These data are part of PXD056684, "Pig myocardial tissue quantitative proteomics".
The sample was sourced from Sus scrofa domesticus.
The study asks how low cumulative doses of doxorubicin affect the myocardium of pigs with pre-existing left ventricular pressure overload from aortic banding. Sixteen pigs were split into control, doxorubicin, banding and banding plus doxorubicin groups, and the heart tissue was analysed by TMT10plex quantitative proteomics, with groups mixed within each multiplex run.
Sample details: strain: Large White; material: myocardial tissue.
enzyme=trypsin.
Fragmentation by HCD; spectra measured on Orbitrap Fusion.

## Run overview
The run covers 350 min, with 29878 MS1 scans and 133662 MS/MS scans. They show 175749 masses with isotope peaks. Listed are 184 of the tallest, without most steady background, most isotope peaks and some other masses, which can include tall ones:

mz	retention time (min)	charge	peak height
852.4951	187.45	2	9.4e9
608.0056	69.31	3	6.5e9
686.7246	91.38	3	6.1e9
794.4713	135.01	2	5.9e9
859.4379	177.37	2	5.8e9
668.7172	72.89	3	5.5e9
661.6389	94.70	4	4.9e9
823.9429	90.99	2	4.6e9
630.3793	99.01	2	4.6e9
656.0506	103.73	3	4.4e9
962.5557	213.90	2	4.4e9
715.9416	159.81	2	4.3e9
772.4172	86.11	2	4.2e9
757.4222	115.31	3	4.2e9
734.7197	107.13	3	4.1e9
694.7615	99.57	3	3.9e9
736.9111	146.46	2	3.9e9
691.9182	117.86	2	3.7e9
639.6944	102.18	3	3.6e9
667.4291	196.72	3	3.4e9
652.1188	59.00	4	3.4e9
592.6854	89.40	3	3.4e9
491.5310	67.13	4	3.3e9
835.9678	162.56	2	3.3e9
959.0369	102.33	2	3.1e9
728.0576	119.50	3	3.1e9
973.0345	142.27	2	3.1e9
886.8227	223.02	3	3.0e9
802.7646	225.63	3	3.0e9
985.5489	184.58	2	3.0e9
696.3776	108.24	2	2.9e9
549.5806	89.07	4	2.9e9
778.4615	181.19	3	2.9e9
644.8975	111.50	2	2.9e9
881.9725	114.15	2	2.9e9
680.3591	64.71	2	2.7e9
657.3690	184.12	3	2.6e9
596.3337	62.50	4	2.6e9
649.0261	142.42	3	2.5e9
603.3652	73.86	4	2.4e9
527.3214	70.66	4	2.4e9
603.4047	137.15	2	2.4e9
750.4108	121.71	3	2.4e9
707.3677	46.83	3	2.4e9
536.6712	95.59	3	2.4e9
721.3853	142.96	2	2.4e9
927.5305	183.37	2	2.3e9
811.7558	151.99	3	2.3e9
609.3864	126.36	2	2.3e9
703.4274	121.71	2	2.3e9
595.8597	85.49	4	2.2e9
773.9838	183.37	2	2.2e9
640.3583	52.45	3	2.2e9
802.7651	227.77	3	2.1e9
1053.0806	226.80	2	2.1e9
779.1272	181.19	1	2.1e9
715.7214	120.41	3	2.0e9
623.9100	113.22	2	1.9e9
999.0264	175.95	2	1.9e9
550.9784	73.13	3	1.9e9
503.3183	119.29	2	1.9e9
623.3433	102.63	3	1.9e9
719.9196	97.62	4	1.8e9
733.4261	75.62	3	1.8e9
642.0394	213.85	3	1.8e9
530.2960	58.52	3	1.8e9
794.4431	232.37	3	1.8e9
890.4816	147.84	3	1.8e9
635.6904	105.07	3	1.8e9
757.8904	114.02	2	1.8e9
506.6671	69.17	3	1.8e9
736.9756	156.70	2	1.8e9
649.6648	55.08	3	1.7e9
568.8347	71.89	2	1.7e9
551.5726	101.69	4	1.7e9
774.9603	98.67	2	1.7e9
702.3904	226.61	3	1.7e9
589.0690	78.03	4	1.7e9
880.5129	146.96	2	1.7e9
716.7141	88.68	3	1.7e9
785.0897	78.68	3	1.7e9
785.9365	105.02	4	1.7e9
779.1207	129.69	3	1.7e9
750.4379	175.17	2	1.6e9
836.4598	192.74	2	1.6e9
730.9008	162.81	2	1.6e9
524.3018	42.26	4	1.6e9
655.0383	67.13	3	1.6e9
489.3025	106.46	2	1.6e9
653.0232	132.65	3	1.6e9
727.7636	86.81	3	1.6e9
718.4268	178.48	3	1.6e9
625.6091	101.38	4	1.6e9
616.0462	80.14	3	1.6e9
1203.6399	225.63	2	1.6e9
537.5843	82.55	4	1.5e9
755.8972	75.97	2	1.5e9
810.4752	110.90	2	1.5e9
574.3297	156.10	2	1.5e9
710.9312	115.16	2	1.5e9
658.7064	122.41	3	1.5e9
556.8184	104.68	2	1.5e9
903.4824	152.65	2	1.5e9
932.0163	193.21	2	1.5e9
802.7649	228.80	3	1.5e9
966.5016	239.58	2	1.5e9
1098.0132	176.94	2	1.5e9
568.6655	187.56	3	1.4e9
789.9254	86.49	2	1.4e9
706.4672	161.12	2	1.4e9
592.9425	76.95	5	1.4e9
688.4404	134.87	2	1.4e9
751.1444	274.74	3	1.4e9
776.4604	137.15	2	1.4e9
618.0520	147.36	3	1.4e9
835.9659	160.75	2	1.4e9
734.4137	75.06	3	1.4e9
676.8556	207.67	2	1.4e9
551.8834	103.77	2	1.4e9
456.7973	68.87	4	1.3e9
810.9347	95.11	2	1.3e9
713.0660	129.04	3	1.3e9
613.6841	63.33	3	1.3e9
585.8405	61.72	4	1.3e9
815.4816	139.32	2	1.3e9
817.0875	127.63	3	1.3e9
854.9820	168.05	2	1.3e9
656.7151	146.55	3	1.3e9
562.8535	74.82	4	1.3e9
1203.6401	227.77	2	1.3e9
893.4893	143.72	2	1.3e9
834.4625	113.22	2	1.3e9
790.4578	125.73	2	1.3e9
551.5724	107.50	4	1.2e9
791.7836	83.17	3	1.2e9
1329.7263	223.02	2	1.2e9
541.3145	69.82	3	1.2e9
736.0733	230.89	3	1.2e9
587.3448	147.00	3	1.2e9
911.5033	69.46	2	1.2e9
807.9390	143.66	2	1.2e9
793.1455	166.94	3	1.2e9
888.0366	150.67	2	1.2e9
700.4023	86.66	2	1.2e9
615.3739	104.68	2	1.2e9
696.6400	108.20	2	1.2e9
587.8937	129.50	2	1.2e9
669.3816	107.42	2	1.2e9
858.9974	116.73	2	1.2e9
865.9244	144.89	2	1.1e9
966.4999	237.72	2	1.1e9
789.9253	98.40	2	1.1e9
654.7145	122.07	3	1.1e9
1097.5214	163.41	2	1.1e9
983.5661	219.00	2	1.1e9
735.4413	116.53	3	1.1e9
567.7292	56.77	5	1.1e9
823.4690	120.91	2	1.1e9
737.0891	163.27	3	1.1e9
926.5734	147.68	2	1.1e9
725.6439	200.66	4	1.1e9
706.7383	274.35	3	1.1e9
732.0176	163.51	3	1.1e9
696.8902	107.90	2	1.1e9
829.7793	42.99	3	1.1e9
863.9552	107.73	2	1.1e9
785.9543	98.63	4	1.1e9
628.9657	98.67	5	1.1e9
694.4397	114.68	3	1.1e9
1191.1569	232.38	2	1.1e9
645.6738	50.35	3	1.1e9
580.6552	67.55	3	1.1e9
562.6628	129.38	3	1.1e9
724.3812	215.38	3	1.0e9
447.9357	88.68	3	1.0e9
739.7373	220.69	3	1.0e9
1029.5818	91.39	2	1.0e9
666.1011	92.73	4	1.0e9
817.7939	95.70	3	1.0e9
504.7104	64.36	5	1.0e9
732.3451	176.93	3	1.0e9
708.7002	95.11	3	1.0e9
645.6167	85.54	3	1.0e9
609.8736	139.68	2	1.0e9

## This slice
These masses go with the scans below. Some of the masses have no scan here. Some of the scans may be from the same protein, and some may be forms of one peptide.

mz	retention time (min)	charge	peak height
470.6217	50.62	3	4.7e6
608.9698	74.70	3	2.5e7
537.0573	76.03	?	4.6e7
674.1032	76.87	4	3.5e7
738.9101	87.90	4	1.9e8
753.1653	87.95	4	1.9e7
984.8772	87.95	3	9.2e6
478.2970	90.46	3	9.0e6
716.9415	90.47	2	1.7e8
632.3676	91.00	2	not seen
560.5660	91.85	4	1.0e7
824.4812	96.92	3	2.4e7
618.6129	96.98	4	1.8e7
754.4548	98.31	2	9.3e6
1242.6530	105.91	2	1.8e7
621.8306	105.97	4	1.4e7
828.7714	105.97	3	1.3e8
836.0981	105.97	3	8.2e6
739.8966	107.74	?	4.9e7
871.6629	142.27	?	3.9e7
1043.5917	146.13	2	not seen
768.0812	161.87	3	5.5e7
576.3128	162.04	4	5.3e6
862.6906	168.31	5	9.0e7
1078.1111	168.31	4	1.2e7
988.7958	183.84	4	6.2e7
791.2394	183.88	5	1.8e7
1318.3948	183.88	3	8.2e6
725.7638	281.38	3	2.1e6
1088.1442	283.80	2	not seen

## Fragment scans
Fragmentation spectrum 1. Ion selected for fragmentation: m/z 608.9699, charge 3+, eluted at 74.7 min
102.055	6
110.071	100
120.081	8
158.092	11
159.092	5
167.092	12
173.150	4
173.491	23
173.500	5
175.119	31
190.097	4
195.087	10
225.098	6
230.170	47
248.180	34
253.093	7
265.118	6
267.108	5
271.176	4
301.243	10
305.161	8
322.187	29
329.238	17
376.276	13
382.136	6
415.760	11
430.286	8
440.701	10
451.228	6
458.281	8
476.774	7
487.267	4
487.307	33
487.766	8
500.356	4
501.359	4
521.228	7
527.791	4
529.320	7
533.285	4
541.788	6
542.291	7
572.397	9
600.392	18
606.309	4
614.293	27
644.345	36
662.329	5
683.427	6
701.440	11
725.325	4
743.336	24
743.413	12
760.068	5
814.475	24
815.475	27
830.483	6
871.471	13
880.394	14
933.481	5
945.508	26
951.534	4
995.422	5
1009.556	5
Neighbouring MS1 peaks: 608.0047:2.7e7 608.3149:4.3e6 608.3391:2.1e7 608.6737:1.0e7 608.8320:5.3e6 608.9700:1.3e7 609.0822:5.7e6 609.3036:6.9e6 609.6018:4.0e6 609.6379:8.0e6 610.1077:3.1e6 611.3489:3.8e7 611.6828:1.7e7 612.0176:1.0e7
Likeliest peptide: [+229.1629]-VTGLTEDHEYEFR, 99%
Fragment annotation: y1 at 175.119, y2 at 322.187, y3 at 451.228, y4 at 614.293, y5 at 743.336, y6 at 880.394, y6++ at 440.701, y7 at 995.422, b1 at 329.238, b2 at 430.286, b3 at 487.307, b4 at 600.392, b5 at 701.440, b6 at 830.483, b7 at 945.508, b8++ at 541.788, b9++ at 606.309, y1-NH3 at 158.092, y2-NH3 at 305.161, y5-H2O at 725.325, b5-H2O at 683.427, a1 at 301.243, a4 at 572.397, internal DH-CO at 225.098, internal DH at 253.093, internal HE at 267.108, internal EDH at 382.136, imm(E) at 102.055, imm(H) at 110.071, imm(F) at 120.081, cleaved tag at 230.170, b8++ 13C at 542.291
Likely co-fragmented peptide: [+229.1629]-VEADVAGHGQEVLIR (3+, m/z 608.00): b2 at 458.281, y4 at 500.356, b3 at 529.320, b4 at 644.345, b5 at 743.413, y7 at 814.475, b7 at 871.471, y8 at 951.534

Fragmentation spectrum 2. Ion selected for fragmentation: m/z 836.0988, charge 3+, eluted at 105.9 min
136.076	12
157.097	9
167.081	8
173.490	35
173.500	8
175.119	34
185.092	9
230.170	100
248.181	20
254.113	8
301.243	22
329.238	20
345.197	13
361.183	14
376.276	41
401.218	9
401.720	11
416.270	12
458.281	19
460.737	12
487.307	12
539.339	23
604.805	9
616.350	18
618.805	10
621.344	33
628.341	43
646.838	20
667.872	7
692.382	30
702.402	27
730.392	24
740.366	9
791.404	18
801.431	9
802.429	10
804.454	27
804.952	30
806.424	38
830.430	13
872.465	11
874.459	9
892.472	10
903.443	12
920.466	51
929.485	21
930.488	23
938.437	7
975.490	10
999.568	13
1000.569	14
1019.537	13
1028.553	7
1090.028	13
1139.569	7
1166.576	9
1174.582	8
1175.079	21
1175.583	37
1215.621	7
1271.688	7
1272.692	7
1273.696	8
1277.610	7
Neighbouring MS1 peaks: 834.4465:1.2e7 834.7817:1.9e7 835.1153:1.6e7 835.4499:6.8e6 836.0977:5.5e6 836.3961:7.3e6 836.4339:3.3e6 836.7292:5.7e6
Likeliest peptide: [+229.1629]-VSAENAAGVGEPSSPTVYYK[+229.1629], carrying a sodium ion in place of a proton (+21.982 Da) at an undetermined site, 90%
Fragment annotation: y1 at 376.276, y2 at 539.339, y3 at 702.402, y6 at 999.568, b1 at 329.238, b2 at 416.270, b3 at 487.307, b4 at 616.350, b5 at 730.392, b6 at 801.431, b7 at 872.465, b8 at 929.485, b9 at 1028.553, a1 at 301.243, parent-NH3+++ at 830.430, imm(Y) at 136.076, cleaved tag at 230.170, b8 13C at 930.488, y6 13C at 1000.569

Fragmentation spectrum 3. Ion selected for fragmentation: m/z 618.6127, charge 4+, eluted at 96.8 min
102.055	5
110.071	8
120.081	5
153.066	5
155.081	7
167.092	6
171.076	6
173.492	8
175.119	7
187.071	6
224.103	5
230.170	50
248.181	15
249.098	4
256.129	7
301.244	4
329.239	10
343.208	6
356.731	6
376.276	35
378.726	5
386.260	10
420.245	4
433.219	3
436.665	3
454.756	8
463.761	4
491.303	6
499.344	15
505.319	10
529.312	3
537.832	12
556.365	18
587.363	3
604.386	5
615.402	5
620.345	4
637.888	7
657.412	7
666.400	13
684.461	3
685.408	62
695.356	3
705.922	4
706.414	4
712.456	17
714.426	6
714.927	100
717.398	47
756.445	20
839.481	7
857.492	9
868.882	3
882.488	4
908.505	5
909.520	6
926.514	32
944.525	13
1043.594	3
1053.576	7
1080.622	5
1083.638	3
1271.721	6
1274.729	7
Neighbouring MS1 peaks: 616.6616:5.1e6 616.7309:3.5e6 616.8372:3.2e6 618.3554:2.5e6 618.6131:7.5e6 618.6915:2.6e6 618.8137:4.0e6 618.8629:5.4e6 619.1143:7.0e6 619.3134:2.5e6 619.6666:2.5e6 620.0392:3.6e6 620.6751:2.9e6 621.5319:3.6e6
Likeliest peptide: [+229.1629]-VGLGEATSVPGTVK[+229.1629]PEDK[+229.1629], 99%
Fragment annotation: y1 at 376.276, y2 at 491.303, y3 at 620.345, y4 at 717.398, y5++ at 537.832, y6++ at 587.363, y7++ at 637.888, y8++ at 666.400, y9++ at 714.927, b1 at 329.239, b2 at 386.260, b3 at 499.344, b4 at 556.365, b5 at 685.408, b6 at 756.445, b7 at 857.492, b8 at 944.525, b9 at 1043.594, y9-H2O++ at 705.922, y9-NH3++ at 706.414, b7-H2O at 839.481, b8-H2O at 926.514, a1 at 301.244, a5 at 657.412, internal PG at 155.081, internal GE at 187.071, internal PGT at 256.129, internal GTVK[+229.1629] at 615.402, internal PGTVK[+229.1629] at 712.456, imm(E) at 102.055, cleaved tag at 230.170

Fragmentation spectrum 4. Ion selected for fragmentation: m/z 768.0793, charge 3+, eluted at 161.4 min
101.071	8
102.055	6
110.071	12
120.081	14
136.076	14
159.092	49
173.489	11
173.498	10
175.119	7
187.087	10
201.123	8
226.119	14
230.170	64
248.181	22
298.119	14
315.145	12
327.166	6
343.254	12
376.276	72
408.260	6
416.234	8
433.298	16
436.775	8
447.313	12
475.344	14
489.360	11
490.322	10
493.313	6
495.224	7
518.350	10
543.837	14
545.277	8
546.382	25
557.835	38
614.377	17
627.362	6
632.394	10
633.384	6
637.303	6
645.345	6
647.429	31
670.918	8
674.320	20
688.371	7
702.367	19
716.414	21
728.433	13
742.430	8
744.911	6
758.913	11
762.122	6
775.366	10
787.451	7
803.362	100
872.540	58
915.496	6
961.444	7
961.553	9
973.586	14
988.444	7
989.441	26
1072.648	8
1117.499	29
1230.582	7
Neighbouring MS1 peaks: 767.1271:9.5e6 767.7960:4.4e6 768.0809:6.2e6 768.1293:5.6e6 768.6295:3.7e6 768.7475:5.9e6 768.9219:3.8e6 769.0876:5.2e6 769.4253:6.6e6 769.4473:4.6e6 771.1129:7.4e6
Likeliest peptide: [+229.1629]-ADEEEWQIVTPQTGLK[+229.1629], 99%
Fragment annotation: y1 at 376.276, y2 at 489.360, y3 at 546.382, y4 at 647.429, y6 at 872.540, y6++ at 436.775, y7 at 973.586, y8 at 1072.648, b2 at 416.234, b3 at 545.277, b4 at 674.320, b5 at 803.362, b6 at 989.441, b7 at 1117.499, b8 at 1230.582, a5 at 775.366, a6 at 961.444, internal VT at 201.123, internal PQ at 226.119, internal WQ at 315.145, internal TPQ at 327.166, imm(Q) at 101.071, imm(E) at 102.055, imm(W) at 159.092, cleaved tag at 230.170

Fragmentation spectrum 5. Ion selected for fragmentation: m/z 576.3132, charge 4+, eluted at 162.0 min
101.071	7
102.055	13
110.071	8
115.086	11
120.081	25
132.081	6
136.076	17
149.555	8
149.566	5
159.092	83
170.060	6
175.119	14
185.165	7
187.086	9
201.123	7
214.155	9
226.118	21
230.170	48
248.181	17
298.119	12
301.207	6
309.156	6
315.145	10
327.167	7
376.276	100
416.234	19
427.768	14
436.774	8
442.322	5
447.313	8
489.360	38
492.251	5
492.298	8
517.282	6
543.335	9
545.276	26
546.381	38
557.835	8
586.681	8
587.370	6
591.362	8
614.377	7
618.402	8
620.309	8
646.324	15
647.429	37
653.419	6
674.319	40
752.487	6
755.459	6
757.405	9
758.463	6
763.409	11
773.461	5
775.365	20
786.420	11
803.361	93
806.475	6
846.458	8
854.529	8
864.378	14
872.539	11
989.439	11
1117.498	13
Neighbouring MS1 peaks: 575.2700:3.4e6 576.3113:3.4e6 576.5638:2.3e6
The same neutral mass as scan 4, at another charge. Recurring here: that scan's b6, b7, y1, y2, y3, y4, y6 and y6++.
Likeliest peptide: [+229.1629]-ADEEEWQIVTPQTGLK[+229.1629], 99%
Fragment annotation: y1 at 376.276, y2 at 489.360, y3 at 546.381, y4 at 647.429, y6 at 872.539, y6++ at 436.774, b1 at 301.207, b2 at 416.234, b3 at 545.276, b4 at 674.319, b5 at 803.361, b6 at 989.439, b7 at 1117.498, y5-NH3 at 758.463, y6-H2O at 854.529, y6-H2O++ at 427.768, a3 at 517.282, a4 at 646.324, a5 at 775.365, internal VT at 201.123, internal PQ at 226.118, internal TPQ-H2O at 309.156, internal WQ at 315.145, internal TPQ at 327.167, imm(Q) at 101.071, imm(E) at 102.055, imm(W) at 159.092, cleaved tag at 230.170

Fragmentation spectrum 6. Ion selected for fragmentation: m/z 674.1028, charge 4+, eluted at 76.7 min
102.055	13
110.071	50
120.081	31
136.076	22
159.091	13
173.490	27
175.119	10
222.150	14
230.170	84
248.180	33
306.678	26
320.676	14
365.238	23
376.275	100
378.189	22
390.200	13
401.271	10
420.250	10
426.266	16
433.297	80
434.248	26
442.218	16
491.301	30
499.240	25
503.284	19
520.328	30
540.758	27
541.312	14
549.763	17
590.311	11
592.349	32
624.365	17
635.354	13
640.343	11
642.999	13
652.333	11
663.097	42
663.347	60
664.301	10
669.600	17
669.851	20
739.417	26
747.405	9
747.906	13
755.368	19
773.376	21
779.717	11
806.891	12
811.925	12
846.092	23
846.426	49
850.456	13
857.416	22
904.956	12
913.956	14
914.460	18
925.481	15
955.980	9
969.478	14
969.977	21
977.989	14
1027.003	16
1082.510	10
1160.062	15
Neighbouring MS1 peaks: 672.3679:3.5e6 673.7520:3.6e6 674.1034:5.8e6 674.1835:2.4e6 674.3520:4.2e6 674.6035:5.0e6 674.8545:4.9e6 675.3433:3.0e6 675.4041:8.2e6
Likeliest peptide: [+229.1629]-GRPTPEITWSREEGEFTDK[+229.1629], 99%
Fragment annotation: y1 at 376.275, y2 at 491.301, y3 at 592.349, y4 at 739.417, y6 at 925.481, y11++ at 806.891, y12++ at 857.416, y13++ at 913.956, y15++ at 1027.003, b2++ at 222.150, b6++ at 434.248, b8++ at 541.312, b13+++ at 590.311, b15++ at 977.989, b15+++ at 652.333, b18+++ at 773.376, b2-NH3 at 426.266, b4-NH3 at 624.365, b6-NH3 at 850.456, b11-NH3++ at 747.405, b12-NH3++ at 811.925, b14-NH3++ at 904.956, b15-NH3++ at 969.478, parent-H2O++++ at 669.600, parent-NH3++++ at 669.851, imm(E) at 102.055, imm(F) at 120.081, imm(W) at 159.091, cleaved tag at 230.170, b11-NH3++ 13C at 747.906, y13++ 13C at 914.460, b15-NH3++ 13C at 969.977

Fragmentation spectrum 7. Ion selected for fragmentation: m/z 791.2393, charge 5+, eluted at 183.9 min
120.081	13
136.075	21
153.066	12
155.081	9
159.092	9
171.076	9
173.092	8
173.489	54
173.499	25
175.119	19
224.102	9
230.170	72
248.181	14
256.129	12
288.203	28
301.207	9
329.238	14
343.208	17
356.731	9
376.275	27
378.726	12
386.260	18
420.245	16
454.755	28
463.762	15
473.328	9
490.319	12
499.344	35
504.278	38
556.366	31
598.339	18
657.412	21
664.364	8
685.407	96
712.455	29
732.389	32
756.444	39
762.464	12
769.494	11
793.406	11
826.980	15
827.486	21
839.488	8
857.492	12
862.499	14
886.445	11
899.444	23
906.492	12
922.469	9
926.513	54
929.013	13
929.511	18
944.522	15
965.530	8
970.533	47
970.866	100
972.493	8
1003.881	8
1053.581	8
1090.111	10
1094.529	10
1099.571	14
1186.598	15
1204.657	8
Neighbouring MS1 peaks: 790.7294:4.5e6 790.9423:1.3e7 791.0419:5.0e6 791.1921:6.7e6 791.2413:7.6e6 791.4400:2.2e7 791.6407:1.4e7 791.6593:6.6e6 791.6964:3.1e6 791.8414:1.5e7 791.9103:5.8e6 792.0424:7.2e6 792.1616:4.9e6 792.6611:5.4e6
Relative to scan 3, the neutral mass is about 1480.74 Da heavier. The peaks in common include scan 3's b1, b2, b3, b4, b5, b6, b7 and b8.
Likeliest peptide: [+229.1629]-VGLGEATSVPGTVK[+229.1629]PEDK[+229.1629]LEAPELDLDSELR, 99%
Fragment annotation: y1 at 175.119, y2 at 288.203, y4 at 504.278, y6 at 732.389, y10 at 1186.598, y14++ at 929.013, y17++ at 1099.571, y22+++ at 970.533, b1 at 329.238, b2 at 386.260, b3 at 499.344, b4 at 556.366, b5 at 685.407, b6 at 756.444, b7 at 857.492, b8 at 944.522, b7-H2O at 839.488, b8-H2O at 926.513, a5 at 657.412, internal PGT at 256.129, internal PGTVK[+229.1629] at 712.455, cleaved tag at 230.170, y14++ 13C at 929.511, y22+++ 13C at 970.866

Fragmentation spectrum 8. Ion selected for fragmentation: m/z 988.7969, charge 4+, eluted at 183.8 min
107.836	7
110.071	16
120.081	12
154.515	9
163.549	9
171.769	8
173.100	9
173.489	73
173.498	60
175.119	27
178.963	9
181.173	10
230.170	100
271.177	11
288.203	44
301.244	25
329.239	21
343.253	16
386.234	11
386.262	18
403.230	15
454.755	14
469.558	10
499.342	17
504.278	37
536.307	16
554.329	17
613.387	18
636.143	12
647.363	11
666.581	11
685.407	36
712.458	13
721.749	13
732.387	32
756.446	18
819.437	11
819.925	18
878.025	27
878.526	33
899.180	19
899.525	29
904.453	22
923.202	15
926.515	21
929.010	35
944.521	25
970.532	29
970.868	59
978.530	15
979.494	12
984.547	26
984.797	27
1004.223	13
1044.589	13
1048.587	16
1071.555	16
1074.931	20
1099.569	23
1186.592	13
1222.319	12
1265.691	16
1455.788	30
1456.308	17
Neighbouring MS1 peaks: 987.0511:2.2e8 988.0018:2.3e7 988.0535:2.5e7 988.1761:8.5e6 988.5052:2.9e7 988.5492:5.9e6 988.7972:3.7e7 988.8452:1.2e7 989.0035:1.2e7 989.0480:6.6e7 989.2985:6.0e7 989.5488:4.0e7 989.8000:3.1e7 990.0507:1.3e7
The same neutral mass as scan 7, in a different charge state and at about the same time. The peaks in common include that scan's y1, y2, y4, y6, y10, y14++, y17++ and y22+++.
Likeliest peptide: [+229.1629]-VGLGEATSVPGTVK[+229.1629]PEDK[+229.1629]LEAPELDLDSELR, 99%
Fragment annotation: y1 at 175.119, y2 at 288.203, y4 at 504.278, y6 at 732.387, y10 at 1186.592, y14++ at 929.010, y17++ at 1099.569, y22+++ at 970.532, b1 at 329.239, b2 at 386.262, b3 at 499.342, b5 at 685.407, b6 at 756.446, b8 at 944.521, b14++ at 878.025, b17++ at 1048.587, b20+++ at 899.180, b29+++ at 1222.319, y2-NH3 at 271.177, b8-H2O at 926.515, a1 at 301.244, parent-NH3++++ at 984.547, internal PGTVK[+229.1629] at 712.458, cleaved tag at 230.170, b14++ 13C at 878.526, y22+++ 13C at 970.868, parent-NH3++++ 13C at 984.797

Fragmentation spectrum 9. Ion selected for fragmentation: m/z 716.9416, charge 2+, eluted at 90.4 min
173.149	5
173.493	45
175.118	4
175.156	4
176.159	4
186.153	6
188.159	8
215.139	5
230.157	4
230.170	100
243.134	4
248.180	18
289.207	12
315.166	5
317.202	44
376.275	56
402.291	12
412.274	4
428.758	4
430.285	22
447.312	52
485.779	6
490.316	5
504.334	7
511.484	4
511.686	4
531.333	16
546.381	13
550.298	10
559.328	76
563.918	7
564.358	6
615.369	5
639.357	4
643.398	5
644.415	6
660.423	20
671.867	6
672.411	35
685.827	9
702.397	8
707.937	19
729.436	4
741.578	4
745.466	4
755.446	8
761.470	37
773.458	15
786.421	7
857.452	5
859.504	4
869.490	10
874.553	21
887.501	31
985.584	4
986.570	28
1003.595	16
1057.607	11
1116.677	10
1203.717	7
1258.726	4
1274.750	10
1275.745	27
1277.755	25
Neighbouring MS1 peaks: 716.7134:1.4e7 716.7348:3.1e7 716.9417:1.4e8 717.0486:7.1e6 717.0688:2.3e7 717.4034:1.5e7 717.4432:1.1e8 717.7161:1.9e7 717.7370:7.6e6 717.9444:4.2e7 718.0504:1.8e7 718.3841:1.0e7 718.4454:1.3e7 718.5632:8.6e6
Likeliest peptide: [+229.1629]-SLEITNVAK[+229.1629], 99%
Fragment annotation: y1 at 376.275, y2 at 447.312, y3 at 546.381, y4 at 660.423, y5 at 761.470, y6 at 874.553, y7 at 1003.595, y8 at 1116.677, b1 at 317.202, b2 at 430.285, b3 at 559.328, b4 at 672.411, b5 at 773.458, b6 at 887.501, b7 at 986.570, b8 at 1057.607, y4-NH3 at 643.398, y7-H2O at 985.584, b2-H2O at 412.274, b5-H2O at 755.446, b6-H2O at 869.490, a1 at 289.207, a2 at 402.291, a3 at 531.333, a4 at 644.415, a5 at 745.466, a6 at 859.504, parent-H2O++ at 707.937, internal IT at 215.139, internal LE at 243.134, internal TNV at 315.166, cleaved tag at 230.170

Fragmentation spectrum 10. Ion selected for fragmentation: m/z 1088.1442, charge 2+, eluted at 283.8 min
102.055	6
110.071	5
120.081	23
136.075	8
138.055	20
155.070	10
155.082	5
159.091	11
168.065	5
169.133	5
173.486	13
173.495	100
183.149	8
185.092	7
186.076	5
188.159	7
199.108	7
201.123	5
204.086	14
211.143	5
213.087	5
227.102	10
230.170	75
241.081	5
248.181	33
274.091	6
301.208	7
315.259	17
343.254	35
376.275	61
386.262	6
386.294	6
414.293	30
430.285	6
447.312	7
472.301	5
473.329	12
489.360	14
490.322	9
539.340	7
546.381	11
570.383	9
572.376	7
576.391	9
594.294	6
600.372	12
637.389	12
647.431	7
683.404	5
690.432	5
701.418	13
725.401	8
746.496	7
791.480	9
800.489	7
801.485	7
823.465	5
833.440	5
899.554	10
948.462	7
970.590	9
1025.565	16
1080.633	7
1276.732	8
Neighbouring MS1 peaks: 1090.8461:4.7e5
Likeliest peptide: [+229.1629]-LAWTVVASEVVTNSLK[+229.1629], 99%
Fragment annotation: y1 at 376.275, y2 at 489.360, y3 at 576.391, y4 at 690.432, y5 at 791.480, y10 at 1276.732, b1 at 343.254, b2 at 414.293, b3 at 600.372, b4 at 701.418, b5 at 800.489, b6 at 899.554, b7 at 970.590, b4-H2O at 683.404, a1 at 315.259, a2 at 386.294, a3 at 572.376, imm(E) at 102.055, imm(W) at 159.091, cleaved tag at 230.170, b5 13C at 801.485

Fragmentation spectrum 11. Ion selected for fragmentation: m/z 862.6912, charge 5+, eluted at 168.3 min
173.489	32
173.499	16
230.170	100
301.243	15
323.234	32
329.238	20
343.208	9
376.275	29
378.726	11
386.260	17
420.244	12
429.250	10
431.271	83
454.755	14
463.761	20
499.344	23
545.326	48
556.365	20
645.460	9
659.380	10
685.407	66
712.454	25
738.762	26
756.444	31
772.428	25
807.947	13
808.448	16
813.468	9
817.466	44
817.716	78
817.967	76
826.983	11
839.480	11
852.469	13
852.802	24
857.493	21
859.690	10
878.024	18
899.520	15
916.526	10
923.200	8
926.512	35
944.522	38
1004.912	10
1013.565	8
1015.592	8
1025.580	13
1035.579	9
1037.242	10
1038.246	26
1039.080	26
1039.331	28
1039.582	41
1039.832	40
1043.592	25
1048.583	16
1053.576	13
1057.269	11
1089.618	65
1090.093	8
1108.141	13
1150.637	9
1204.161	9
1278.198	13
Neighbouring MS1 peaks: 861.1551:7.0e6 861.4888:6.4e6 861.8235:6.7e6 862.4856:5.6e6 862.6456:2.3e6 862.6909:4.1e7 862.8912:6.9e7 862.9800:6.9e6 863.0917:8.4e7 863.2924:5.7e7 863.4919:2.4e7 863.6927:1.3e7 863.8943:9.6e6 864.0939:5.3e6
Against scan 7, this peptide measures about 357.26 Da heavier. Recurring here: scan 7's b1, b2, b3, b4, b5, b6, b7 and b8. Moved by the same mass, divided by the ion's charge: that scan's y2 to 645.460 (y3 here), y17++ to 1278.198 (y18++ here), y22+++ to 1089.618 (y23+++ here).
Likeliest peptide: [+229.1629]-VGLGEATSVPGTVK[+229.1629]PEDK[+229.1629]LEAPELDLDSELRK[+229.1629], 99%
Fragment annotation: y1 at 376.275, y3 at 645.460, y3++ at 323.234, y5++ at 431.271, y7++ at 545.326, y9++ at 659.380, y11++ at 772.428, y12++ at 807.947, y15+++ at 738.762, y18++ at 1278.198, y18+++ at 852.469, y22+++ at 1057.269, y23+++ at 1089.618, b1 at 329.238, b2 at 386.260, b3 at 499.344, b4 at 556.365, b5 at 685.407, b6 at 756.444, b7 at 857.493, b8 at 944.522, b9 at 1043.592, b14++ at 878.024, b17++ at 1048.583, b7-H2O at 839.480, b8-H2O at 926.512, b9-H2O at 1025.580, b17-H2O++ at 1039.582, a1 at 301.243, a8 at 916.526, a9 at 1015.592, internal PGTVK[+229.1629] at 712.454, cleaved tag at 230.170, y12++ 13C at 808.448, y18+++ 13C at 852.802

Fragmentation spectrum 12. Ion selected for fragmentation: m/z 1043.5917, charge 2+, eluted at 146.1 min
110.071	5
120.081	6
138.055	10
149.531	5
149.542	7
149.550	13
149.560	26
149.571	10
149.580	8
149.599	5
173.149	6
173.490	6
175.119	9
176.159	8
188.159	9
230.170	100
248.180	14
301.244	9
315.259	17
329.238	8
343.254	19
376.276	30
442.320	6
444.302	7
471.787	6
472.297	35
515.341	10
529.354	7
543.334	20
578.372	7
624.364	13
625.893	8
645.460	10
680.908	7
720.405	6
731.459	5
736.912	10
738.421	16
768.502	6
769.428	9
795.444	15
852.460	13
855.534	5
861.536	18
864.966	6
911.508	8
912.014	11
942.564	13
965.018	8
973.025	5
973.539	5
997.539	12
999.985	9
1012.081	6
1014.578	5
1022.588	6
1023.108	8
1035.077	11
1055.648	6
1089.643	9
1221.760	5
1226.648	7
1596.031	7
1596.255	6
Likeliest peptide: [+229.1629]-LEAPELDLDSELRK[+229.1629], 99%
Fragment annotation: y1 at 376.276, y3 at 645.460, y5 at 861.536, y7 at 1089.643, b1 at 343.254, b2 at 472.297, b3 at 543.334, b5 at 769.428, b7 at 997.539, a1 at 315.259, a2 at 444.302, a3 at 515.341, parent-NH3++ at 1035.077, cleaved tag at 230.170

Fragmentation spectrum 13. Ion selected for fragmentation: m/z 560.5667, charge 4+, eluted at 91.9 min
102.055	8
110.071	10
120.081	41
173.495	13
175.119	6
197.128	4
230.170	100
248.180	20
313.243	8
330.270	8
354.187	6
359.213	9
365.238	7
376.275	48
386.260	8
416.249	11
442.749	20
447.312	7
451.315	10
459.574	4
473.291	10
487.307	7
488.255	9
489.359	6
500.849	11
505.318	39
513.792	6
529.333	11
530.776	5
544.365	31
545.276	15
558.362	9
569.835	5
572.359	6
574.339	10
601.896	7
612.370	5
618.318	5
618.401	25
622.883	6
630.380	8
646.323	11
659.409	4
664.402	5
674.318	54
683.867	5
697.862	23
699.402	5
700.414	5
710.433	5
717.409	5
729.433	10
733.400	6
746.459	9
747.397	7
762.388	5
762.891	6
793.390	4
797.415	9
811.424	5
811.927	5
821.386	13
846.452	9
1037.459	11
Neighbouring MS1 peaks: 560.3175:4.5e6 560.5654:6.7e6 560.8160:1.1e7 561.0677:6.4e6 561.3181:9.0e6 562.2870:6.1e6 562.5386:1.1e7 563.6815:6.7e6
Likeliest peptide: [+229.1629]-EEGEFTDK[+229.1629]VQIEK[+229.1629], 99%
Fragment annotation: y1 at 376.275, y2 at 505.318, y3 at 618.401, y4 at 746.459, y6++ at 601.896, y7++ at 659.409, b1 at 359.213, b2 at 488.255, b3 at 545.276, b4 at 674.318, b5 at 821.386, b7 at 1037.459, b8++ at 697.862, b9++ at 747.397, b10++ at 811.424, y2-H2O at 487.307, y4-NH3 at 729.433, a4 at 646.323, a5 at 793.390, internal DK[+229.1629] at 473.291, internal DK[+229.1629]V at 572.359, internal TDK[+229.1629] at 574.339, internal DK[+229.1629]VQ at 700.414, imm(E) at 102.055, imm(F) at 120.081, cleaved tag at 230.170, b10++ 13C at 811.927

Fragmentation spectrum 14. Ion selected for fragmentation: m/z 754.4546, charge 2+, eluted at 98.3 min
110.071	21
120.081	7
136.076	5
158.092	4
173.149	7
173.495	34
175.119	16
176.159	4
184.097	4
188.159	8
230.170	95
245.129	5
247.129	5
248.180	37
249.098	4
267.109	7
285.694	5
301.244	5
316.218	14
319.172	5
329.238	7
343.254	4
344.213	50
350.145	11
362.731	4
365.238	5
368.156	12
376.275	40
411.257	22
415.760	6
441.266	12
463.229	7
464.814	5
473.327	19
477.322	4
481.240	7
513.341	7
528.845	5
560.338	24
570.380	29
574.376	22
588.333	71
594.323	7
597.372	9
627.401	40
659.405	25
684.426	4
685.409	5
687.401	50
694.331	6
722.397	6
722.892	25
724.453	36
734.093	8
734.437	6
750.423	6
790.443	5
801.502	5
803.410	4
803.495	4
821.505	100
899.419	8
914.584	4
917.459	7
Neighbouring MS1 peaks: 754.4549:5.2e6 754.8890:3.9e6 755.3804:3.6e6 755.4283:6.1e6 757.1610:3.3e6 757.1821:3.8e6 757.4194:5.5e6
Likeliest peptide: [+229.1629]-NPFVPPGPPK[+229.1629], 99%
Fragment annotation: y1 at 376.275, y2 at 473.327, y3 at 570.380, y4 at 627.401, y5 at 724.453, y5++ at 362.731, y6 at 821.505, y6++ at 411.257, b1 at 344.213, b2 at 441.266, b3 at 588.333, b4 at 687.401, a1 at 316.218, a3 at 560.338, a4 at 659.405, internal PF at 245.129, imm(F) at 120.081, cleaved tag at 230.170

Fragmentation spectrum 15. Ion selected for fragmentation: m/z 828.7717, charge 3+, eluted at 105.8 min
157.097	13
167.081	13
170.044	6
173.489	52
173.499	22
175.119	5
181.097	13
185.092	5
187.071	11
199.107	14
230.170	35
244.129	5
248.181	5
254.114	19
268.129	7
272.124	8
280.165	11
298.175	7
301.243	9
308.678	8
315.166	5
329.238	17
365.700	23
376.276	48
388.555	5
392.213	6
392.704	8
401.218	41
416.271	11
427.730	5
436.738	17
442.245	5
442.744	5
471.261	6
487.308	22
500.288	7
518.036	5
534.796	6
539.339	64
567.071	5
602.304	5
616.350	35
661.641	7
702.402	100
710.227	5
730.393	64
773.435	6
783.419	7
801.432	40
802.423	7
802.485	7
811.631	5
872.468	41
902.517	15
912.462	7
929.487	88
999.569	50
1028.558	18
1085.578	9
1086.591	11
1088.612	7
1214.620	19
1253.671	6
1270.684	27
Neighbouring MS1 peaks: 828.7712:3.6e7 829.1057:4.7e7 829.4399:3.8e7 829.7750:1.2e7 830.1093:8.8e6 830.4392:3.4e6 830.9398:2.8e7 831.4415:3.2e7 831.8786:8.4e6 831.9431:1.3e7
Compared with scan 2, this peptide measures about 21.98 Da lighter. Recurring here: that scan's b6, b7, b8, b9, y1, y2, y3 and y6.
Likeliest peptide: [+229.1629]-VSAENAAGVGEPSSPTVYYK[+229.1629], 99%
Fragment annotation: y1 at 376.276, y2 at 539.339, y3 at 702.402, y5 at 902.517, y6 at 999.569, y6++ at 500.288, y9 at 1270.684, b1 at 329.238, b2 at 416.271, b3 at 487.308, b4 at 616.350, b5 at 730.393, b6 at 801.432, b7 at 872.468, b8 at 929.487, b9 at 1028.558, b10 at 1085.578, b11 at 1214.620, y7-H2O++ at 534.796, y9-NH3 at 1253.671, b6-H2O at 783.419, b8-NH3 at 912.462, a1 at 301.243, a6 at 773.435, internal GV at 157.097, internal PS-H2O at 167.081, internal PT-H2O at 181.097, internal PS at 185.092, internal GE at 187.071, internal PT at 199.107, internal PSS-H2O at 254.114, internal PSS at 272.124, internal PTV-H2O at 280.165, internal PTV at 298.175, cleaved tag at 230.170

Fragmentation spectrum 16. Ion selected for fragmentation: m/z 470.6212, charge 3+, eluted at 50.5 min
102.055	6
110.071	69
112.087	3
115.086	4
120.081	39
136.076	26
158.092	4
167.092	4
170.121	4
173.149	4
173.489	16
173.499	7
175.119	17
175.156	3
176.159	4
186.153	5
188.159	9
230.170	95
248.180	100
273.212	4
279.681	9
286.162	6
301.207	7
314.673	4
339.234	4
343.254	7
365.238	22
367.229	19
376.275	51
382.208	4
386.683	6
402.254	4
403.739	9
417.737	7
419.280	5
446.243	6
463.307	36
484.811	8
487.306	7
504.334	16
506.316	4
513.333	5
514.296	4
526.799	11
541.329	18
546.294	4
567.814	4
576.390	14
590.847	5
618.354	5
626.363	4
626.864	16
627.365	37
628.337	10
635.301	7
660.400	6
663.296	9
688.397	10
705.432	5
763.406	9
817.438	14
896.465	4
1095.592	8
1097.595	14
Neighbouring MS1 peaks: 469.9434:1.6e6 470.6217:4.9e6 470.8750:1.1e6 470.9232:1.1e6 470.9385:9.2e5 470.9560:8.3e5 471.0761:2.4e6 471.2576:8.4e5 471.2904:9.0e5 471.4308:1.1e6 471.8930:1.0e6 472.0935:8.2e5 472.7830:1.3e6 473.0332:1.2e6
Likeliest peptide: [+229.1629]-ATRFEISK[+229.1629], 99%
Fragment annotation: y1 at 376.275, y2 at 463.307, y3 at 576.390, b1 at 301.207, b2 at 402.254, b3++ at 279.681, b5++ at 417.737, b3-NH3 at 541.329, b4-NH3 at 688.397, b5-NH3 at 817.438, a1 at 273.212, parent++ at 705.432, imm(E) at 102.055, imm(R-NH3) at 112.087, imm(F) at 120.081, cleaved tag at 230.170

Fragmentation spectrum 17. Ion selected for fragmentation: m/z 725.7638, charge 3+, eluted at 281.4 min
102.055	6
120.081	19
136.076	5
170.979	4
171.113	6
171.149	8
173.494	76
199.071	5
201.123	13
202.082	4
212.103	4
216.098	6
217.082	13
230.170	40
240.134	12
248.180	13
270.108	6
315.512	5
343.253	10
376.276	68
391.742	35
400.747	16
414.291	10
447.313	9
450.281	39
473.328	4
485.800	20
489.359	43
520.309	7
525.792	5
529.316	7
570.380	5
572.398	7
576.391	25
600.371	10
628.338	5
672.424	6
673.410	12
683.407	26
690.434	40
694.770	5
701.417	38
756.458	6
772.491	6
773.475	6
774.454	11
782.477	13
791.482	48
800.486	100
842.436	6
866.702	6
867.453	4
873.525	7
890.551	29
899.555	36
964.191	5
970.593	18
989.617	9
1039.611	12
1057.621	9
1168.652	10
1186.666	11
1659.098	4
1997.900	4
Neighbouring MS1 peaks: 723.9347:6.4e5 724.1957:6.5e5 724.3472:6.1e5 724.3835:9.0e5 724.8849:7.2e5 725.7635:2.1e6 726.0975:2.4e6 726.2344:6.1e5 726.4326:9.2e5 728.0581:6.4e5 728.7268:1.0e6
The same neutral mass as scan 10, in a different charge state, but 2 min earlier. Shared peaks include that scan's b5, b6, b7, y1, y2, y3, y4 and y5.
Likeliest peptide: [+229.1629]-LAWTVVASEVVTNSLK[+229.1629], 99%
Fragment annotation: y1 at 376.276, y2 at 489.359, y3 at 576.391, y4 at 690.434, y5 at 791.482, y6 at 890.551, y7 at 989.617, b1 at 343.253, b2 at 414.291, b3 at 600.371, b4 at 701.417, b5 at 800.486, b6 at 899.555, b7 at 970.593, b8 at 1057.621, b9 at 1186.666, y4-H2O at 672.424, y4-NH3 at 673.410, y5-H2O at 773.475, y5-NH3 at 774.454, y6-NH3 at 873.525, b4-H2O at 683.407, b5-H2O at 782.477, b8-H2O at 1039.611, b9-H2O at 1168.652, a5 at 772.491, internal VA at 171.113, internal SE-H2O at 199.071, internal TV at 201.123, internal NS at 202.082, internal TN at 216.098, internal SE at 217.082, imm(E) at 102.055, cleaved tag at 230.170

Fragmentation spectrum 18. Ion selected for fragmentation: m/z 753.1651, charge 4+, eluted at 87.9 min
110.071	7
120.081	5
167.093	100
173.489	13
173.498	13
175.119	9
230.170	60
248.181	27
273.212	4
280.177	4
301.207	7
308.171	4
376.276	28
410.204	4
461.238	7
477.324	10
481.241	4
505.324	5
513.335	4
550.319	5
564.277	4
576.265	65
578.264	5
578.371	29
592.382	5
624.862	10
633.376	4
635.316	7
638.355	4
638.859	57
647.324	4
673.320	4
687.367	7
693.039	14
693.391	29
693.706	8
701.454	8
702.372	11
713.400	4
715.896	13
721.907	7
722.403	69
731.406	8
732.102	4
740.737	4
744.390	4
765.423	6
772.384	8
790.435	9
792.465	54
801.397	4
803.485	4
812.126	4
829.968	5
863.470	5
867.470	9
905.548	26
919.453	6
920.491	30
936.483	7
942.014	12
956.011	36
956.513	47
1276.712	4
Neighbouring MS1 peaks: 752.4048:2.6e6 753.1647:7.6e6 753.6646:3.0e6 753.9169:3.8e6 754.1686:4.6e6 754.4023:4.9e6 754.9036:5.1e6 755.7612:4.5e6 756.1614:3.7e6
Likeliest peptide: [+229.1629]-AC[+57.0215]DPVFK[+229.1629]PGPPTNAH[+57.0215]IVDTTK[+229.1629], 90%
Fragment annotation: y1 at 376.276, y2 at 477.324, y3 at 578.371, y4 at 693.391, y5 at 792.465, y6 at 905.548, y7++ at 550.319, y12++ at 790.435, y14++ at 867.470, y18+++ at 812.126, b1 at 301.207, b2 at 461.238, b3 at 576.265, b4 at 673.320, b5 at 772.384, b6 at 919.453, b7 at 1276.712, b7++ at 638.859, b9++ at 715.896, b12++ at 863.470, b13++ at 920.491, b14++ at 956.011, b15+++ at 702.372, a1 at 273.212, a5 at 744.390, internal H[+57.0215]I-CO at 280.177, internal H[+57.0215]I at 308.171, internal PPTN at 410.204, internal PPTNA at 481.241, internal PGPPTN at 564.277, internal PTNAH[+57.0215] at 578.264, internal PVFK[+229.1629] at 701.454, imm(H) at 110.071, imm(F) at 120.081, cleaved tag at 230.170, b14++ 13C at 956.513

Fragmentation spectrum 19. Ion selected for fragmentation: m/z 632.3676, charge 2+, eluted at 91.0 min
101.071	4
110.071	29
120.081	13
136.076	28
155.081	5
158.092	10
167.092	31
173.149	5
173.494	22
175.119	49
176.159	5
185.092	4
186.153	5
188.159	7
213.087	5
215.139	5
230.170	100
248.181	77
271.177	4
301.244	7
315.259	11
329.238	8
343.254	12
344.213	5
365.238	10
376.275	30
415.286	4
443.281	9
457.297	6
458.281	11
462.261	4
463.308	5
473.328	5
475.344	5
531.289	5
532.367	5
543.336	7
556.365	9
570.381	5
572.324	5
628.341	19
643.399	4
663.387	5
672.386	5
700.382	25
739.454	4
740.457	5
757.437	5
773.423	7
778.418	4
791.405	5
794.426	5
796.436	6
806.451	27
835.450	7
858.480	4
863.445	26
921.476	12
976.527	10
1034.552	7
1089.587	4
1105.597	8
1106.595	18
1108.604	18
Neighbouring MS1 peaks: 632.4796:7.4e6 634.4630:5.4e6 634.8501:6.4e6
Likeliest peptide: [+229.1629]-IDGGQYILR, 99%
Fragment annotation: y1 at 175.119, y7 at 806.451, y8 at 921.476, b1 at 343.254, b2 at 458.281, b4 at 572.324, b5 at 700.382, b6 at 863.445, b7 at 976.527, y1-NH3 at 158.092, y2-NH3 at 271.177, a1 at 315.259, a5 at 672.386, a6 at 835.450, imm(Q) at 101.071, imm(Y) at 136.076, cleaved tag at 230.170

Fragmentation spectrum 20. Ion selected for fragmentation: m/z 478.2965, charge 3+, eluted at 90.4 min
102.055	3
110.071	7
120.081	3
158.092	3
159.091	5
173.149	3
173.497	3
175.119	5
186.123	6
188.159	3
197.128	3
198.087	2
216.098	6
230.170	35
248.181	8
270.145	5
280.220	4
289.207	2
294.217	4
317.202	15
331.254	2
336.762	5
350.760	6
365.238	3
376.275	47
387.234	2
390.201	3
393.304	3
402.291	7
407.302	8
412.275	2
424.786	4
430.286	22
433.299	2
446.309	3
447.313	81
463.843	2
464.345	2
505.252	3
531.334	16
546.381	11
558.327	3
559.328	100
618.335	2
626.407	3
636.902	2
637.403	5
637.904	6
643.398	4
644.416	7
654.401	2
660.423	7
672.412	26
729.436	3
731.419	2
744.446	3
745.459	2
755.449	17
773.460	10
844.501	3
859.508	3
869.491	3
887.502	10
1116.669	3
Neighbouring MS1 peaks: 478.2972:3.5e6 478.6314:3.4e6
Same neutral mass as scan 9, at another charge and at about the same time. The peaks in common include that scan's b3, b4, b5, b6, y1, y2, y3 and y4.
Likeliest peptide: [+229.1629]-SLEITNVAK[+229.1629], 99%
Fragment annotation: y1 at 376.275, y2 at 447.313, y3 at 546.381, y4 at 660.423, b1 at 317.202, b2 at 430.286, b3 at 559.328, b4 at 672.412, b5 at 773.460, b6 at 887.502, y4-NH3 at 643.398, y5-NH3 at 744.446, b2-H2O at 412.275, b4-H2O at 654.401, b5-H2O at 755.449, b6-H2O at 869.491, a1 at 289.207, a2 at 402.291, a3 at 531.334, a4 at 644.416, a6 at 859.508, internal TN-H2O at 198.087, internal TN at 216.098, imm(E) at 102.055, cleaved tag at 230.170

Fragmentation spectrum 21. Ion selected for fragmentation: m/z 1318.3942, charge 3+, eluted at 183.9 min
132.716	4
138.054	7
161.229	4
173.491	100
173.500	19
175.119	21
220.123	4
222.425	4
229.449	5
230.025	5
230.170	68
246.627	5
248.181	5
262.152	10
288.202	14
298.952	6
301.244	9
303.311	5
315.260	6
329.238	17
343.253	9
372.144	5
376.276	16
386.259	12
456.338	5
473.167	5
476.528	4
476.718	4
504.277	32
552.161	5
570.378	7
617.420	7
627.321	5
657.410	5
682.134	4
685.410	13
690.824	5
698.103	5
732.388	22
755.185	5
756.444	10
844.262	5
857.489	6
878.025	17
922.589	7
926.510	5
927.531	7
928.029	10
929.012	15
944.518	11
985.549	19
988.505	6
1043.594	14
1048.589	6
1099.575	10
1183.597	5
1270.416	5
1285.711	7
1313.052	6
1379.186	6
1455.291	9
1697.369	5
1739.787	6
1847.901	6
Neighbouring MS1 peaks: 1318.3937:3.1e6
Likeliest peptide: [+229.1629]-VGLGEATSVPGTVK[+229.1629]PEDK[+229.1629]LEAPELDLDSELR via the M+1 peak, 90%
Fragment annotation: y1 at 175.119, y2 at 288.202, y4 at 504.277, y6 at 732.388, y14++ at 929.012, y17++ at 1099.575, y22++ at 1455.291, b1 at 329.238, b2 at 386.259, b5 at 685.410, b6 at 756.444, b7 at 857.489, b8 at 944.518, b9 at 1043.594, b14++ at 878.025, b17++ at 1048.589, b8-H2O at 926.510, a1 at 301.244, a5 at 657.410, cleaved tag at 230.170

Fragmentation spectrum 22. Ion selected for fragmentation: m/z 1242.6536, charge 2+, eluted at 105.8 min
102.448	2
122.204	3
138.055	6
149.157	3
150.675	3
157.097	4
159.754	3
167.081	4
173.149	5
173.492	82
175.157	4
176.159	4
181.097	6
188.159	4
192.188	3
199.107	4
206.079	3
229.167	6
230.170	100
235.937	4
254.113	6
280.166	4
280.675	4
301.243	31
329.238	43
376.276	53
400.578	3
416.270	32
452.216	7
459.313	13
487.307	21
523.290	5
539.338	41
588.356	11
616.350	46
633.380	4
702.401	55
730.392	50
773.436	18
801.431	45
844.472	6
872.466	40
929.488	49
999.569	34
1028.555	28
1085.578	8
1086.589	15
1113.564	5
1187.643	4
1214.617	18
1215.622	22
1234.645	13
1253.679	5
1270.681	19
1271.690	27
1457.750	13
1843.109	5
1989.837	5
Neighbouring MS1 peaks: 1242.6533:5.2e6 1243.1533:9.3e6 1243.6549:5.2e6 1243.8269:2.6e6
The same neutral mass as scan 15, in a different charge state and at about the same time. Shared peaks include that scan's b9, b10, b11, y1, y2, y3, y6 and y9.
Likeliest peptide: [+229.1629]-VSAENAAGVGEPSSPTVYYK[+229.1629], 99%
Fragment annotation: y1 at 376.276, y2 at 539.338, y3 at 702.401, y6 at 999.569, y9 at 1270.681, b1 at 329.238, b2 at 416.270, b3 at 487.307, b4 at 616.350, b5 at 730.392, b6 at 801.431, b7 at 872.466, b8 at 929.488, b9 at 1028.555, b10 at 1085.578, b11 at 1214.617, a1 at 301.243, a3 at 459.313, a4 at 588.356, a6 at 773.436, a7 at 844.472, internal GV at 157.097, internal PT-H2O at 181.097, internal PT at 199.107, cleaved tag at 230.170, b11 13C at 1215.622, y9 13C at 1271.690

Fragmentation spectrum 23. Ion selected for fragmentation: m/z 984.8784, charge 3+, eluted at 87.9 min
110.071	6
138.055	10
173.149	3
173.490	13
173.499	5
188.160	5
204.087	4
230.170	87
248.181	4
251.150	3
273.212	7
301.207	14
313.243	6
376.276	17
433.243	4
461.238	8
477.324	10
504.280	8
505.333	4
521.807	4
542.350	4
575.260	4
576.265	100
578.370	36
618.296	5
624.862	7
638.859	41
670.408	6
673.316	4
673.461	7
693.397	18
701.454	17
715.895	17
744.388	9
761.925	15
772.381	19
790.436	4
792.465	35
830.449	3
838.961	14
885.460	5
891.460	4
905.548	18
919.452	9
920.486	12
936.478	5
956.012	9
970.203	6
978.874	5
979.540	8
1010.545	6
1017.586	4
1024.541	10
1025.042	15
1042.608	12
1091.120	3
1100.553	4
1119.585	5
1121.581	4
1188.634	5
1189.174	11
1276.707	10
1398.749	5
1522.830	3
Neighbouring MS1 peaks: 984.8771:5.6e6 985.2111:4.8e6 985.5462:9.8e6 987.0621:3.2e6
Compared with scan 18, the neutral mass is about 57.02 Da lighter. Recurring here: scan 18's b13++, b14++, y1, y2, y3, y4, y5 and y6. Shifted by that mass, divided by the ion's charge: that scan's y7++ to 521.807, y12++ to 761.925, y14++ to 838.961.
Likeliest peptide: [+229.1629]-AC[+57.0215]DPVFK[+229.1629]PGPPTNAHIVDTTK[+229.1629], 99%
Fragment annotation: y1 at 376.276, y2 at 477.324, y3 at 578.370, y4 at 693.397, y5 at 792.465, y6 at 905.548, y7 at 1042.608, y7++ at 521.807, y12 at 1522.830, y12++ at 761.925, y13++ at 790.436, y14++ at 838.961, y15++ at 1017.586, y16++ at 1091.120, y18++ at 1189.174, b1 at 301.207, b2 at 461.238, b3 at 576.265, b4 at 673.316, b5 at 772.381, b6 at 919.452, b7 at 1276.707, b7++ at 638.859, b9++ at 715.895, b13++ at 920.486, b14++ at 956.012, b15++ at 1024.541, y14-NH3++ at 830.449, a1 at 273.212, a2 at 433.243, a5 at 744.388, a6 at 891.460, parent-H2O+++ at 978.874, internal HI at 251.150, internal FK[+229.1629] at 505.333, internal PPTNAH at 618.296, internal PVFK[+229.1629] at 701.454, imm(H) at 110.071, cleaved tag at 230.170, b15++ 13C at 1025.042

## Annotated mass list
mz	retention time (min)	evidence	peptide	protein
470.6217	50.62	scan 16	[+229.1629]-ATRFEISK[+229.1629]	Titin (A0A8D1CN76)
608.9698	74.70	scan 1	[+229.1629]-VTGLTEDHEYEFR	Titin (A0A8D1CN76)
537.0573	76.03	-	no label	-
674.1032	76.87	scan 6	[+229.1629]-GRPTPEITWSREEGEFTDK[+229.1629]	Titin (A0A8D1CN76)
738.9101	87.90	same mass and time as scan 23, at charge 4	[+229.1629]-AC[+57.0215]DPVFK[+229.1629]PGPPTNAHIVDTTK[+229.1629]	Titin (A0A8D1CN76)
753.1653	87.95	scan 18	[+229.1629]-AC[+57.0215]DPVFK[+229.1629]PGPPTNAH[+57.0215]IVDTTK[+229.1629]	Titin (A0A8D1CN76)
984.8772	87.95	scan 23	[+229.1629]-AC[+57.0215]DPVFK[+229.1629]PGPPTNAHIVDTTK[+229.1629]	Titin (A0A8D1CN76)
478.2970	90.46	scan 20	[+229.1629]-SLEITNVAK[+229.1629]	Titin (A0A8D1CN76)
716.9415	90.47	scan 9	[+229.1629]-SLEITNVAK[+229.1629]	Titin (A0A8D1CN76)
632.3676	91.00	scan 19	[+229.1629]-IDGGQYILR	Titin (A0A8D1CN76)
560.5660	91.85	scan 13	[+229.1629]-EEGEFTDK[+229.1629]VQIEK[+229.1629]	Titin (A0A8D1CN76)
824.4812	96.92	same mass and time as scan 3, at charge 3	[+229.1629]-VGLGEATSVPGTVK[+229.1629]PEDK[+229.1629]	Titin (A0A8D1CN76)
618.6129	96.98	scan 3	[+229.1629]-VGLGEATSVPGTVK[+229.1629]PEDK[+229.1629]	Titin (A0A8D1CN76)
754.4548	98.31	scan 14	[+229.1629]-NPFVPPGPPK[+229.1629]	Titin (A0A8D1CN76)
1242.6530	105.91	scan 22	[+229.1629]-VSAENAAGVGEPSSPTVYYK[+229.1629]	Titin (A0A8D1CN76)
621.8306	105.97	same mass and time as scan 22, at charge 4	[+229.1629]-VSAENAAGVGEPSSPTVYYK[+229.1629]	Titin (A0A8D1CN76)
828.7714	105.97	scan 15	[+229.1629]-VSAENAAGVGEPSSPTVYYK[+229.1629]	Titin (A0A8D1CN76)
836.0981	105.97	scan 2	[+229.1629]-VSAENAAGVGEPSSPTVYYK[+229.1629] with a sodium ion in place of a proton (+21.982 Da) (unlocalised)	Titin (A0A8D1CN76)
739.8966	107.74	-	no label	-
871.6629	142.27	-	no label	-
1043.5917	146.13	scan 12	[+229.1629]-LEAPELDLDSELRK[+229.1629]	Titin (A0A8D1CN76)
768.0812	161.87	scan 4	[+229.1629]-ADEEEWQIVTPQTGLK[+229.1629]	Titin (A0A8D1CN76)
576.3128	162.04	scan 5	[+229.1629]-ADEEEWQIVTPQTGLK[+229.1629]	Titin (A0A8D1CN76)
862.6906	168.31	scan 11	[+229.1629]-VGLGEATSVPGTVK[+229.1629]PEDK[+229.1629]LEAPELDLDSELRK[+229.1629]	Titin (A0A8D1CN76)
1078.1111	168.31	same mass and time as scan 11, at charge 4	[+229.1629]-VGLGEATSVPGTVK[+229.1629]PEDK[+229.1629]LEAPELDLDSELRK[+229.1629]	Titin (A0A8D1CN76)
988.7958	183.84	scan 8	[+229.1629]-VGLGEATSVPGTVK[+229.1629]PEDK[+229.1629]LEAPELDLDSELR	Titin (A0A8D1CN76)
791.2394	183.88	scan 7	[+229.1629]-VGLGEATSVPGTVK[+229.1629]PEDK[+229.1629]LEAPELDLDSELR	Titin (A0A8D1CN76)
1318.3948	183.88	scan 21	[+229.1629]-VGLGEATSVPGTVK[+229.1629]PEDK[+229.1629]LEAPELDLDSELR via the M+1 peak	Titin (A0A8D1CN76)
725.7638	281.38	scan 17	[+229.1629]-LAWTVVASEVVTNSLK[+229.1629]	Titin (A0A8D1CN76)
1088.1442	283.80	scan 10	[+229.1629]-LAWTVVASEVVTNSLK[+229.1629]	Titin (A0A8D1CN76)

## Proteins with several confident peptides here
- Scans 1, 2, 3, 4, 5, 6, 7, 8, 9, 10, 11, 12, 13, 14, 15, 16, 17, 18, 19, 20, 21, 22 and 23: 15 peptides of Titin (A0A8D1CN76). These scans cover residues 17288-17296, 17361-17376, 17411-17429, 17477-17530, 17558-17581, 17598-17629 and 17647-17670 of its 27023 residues.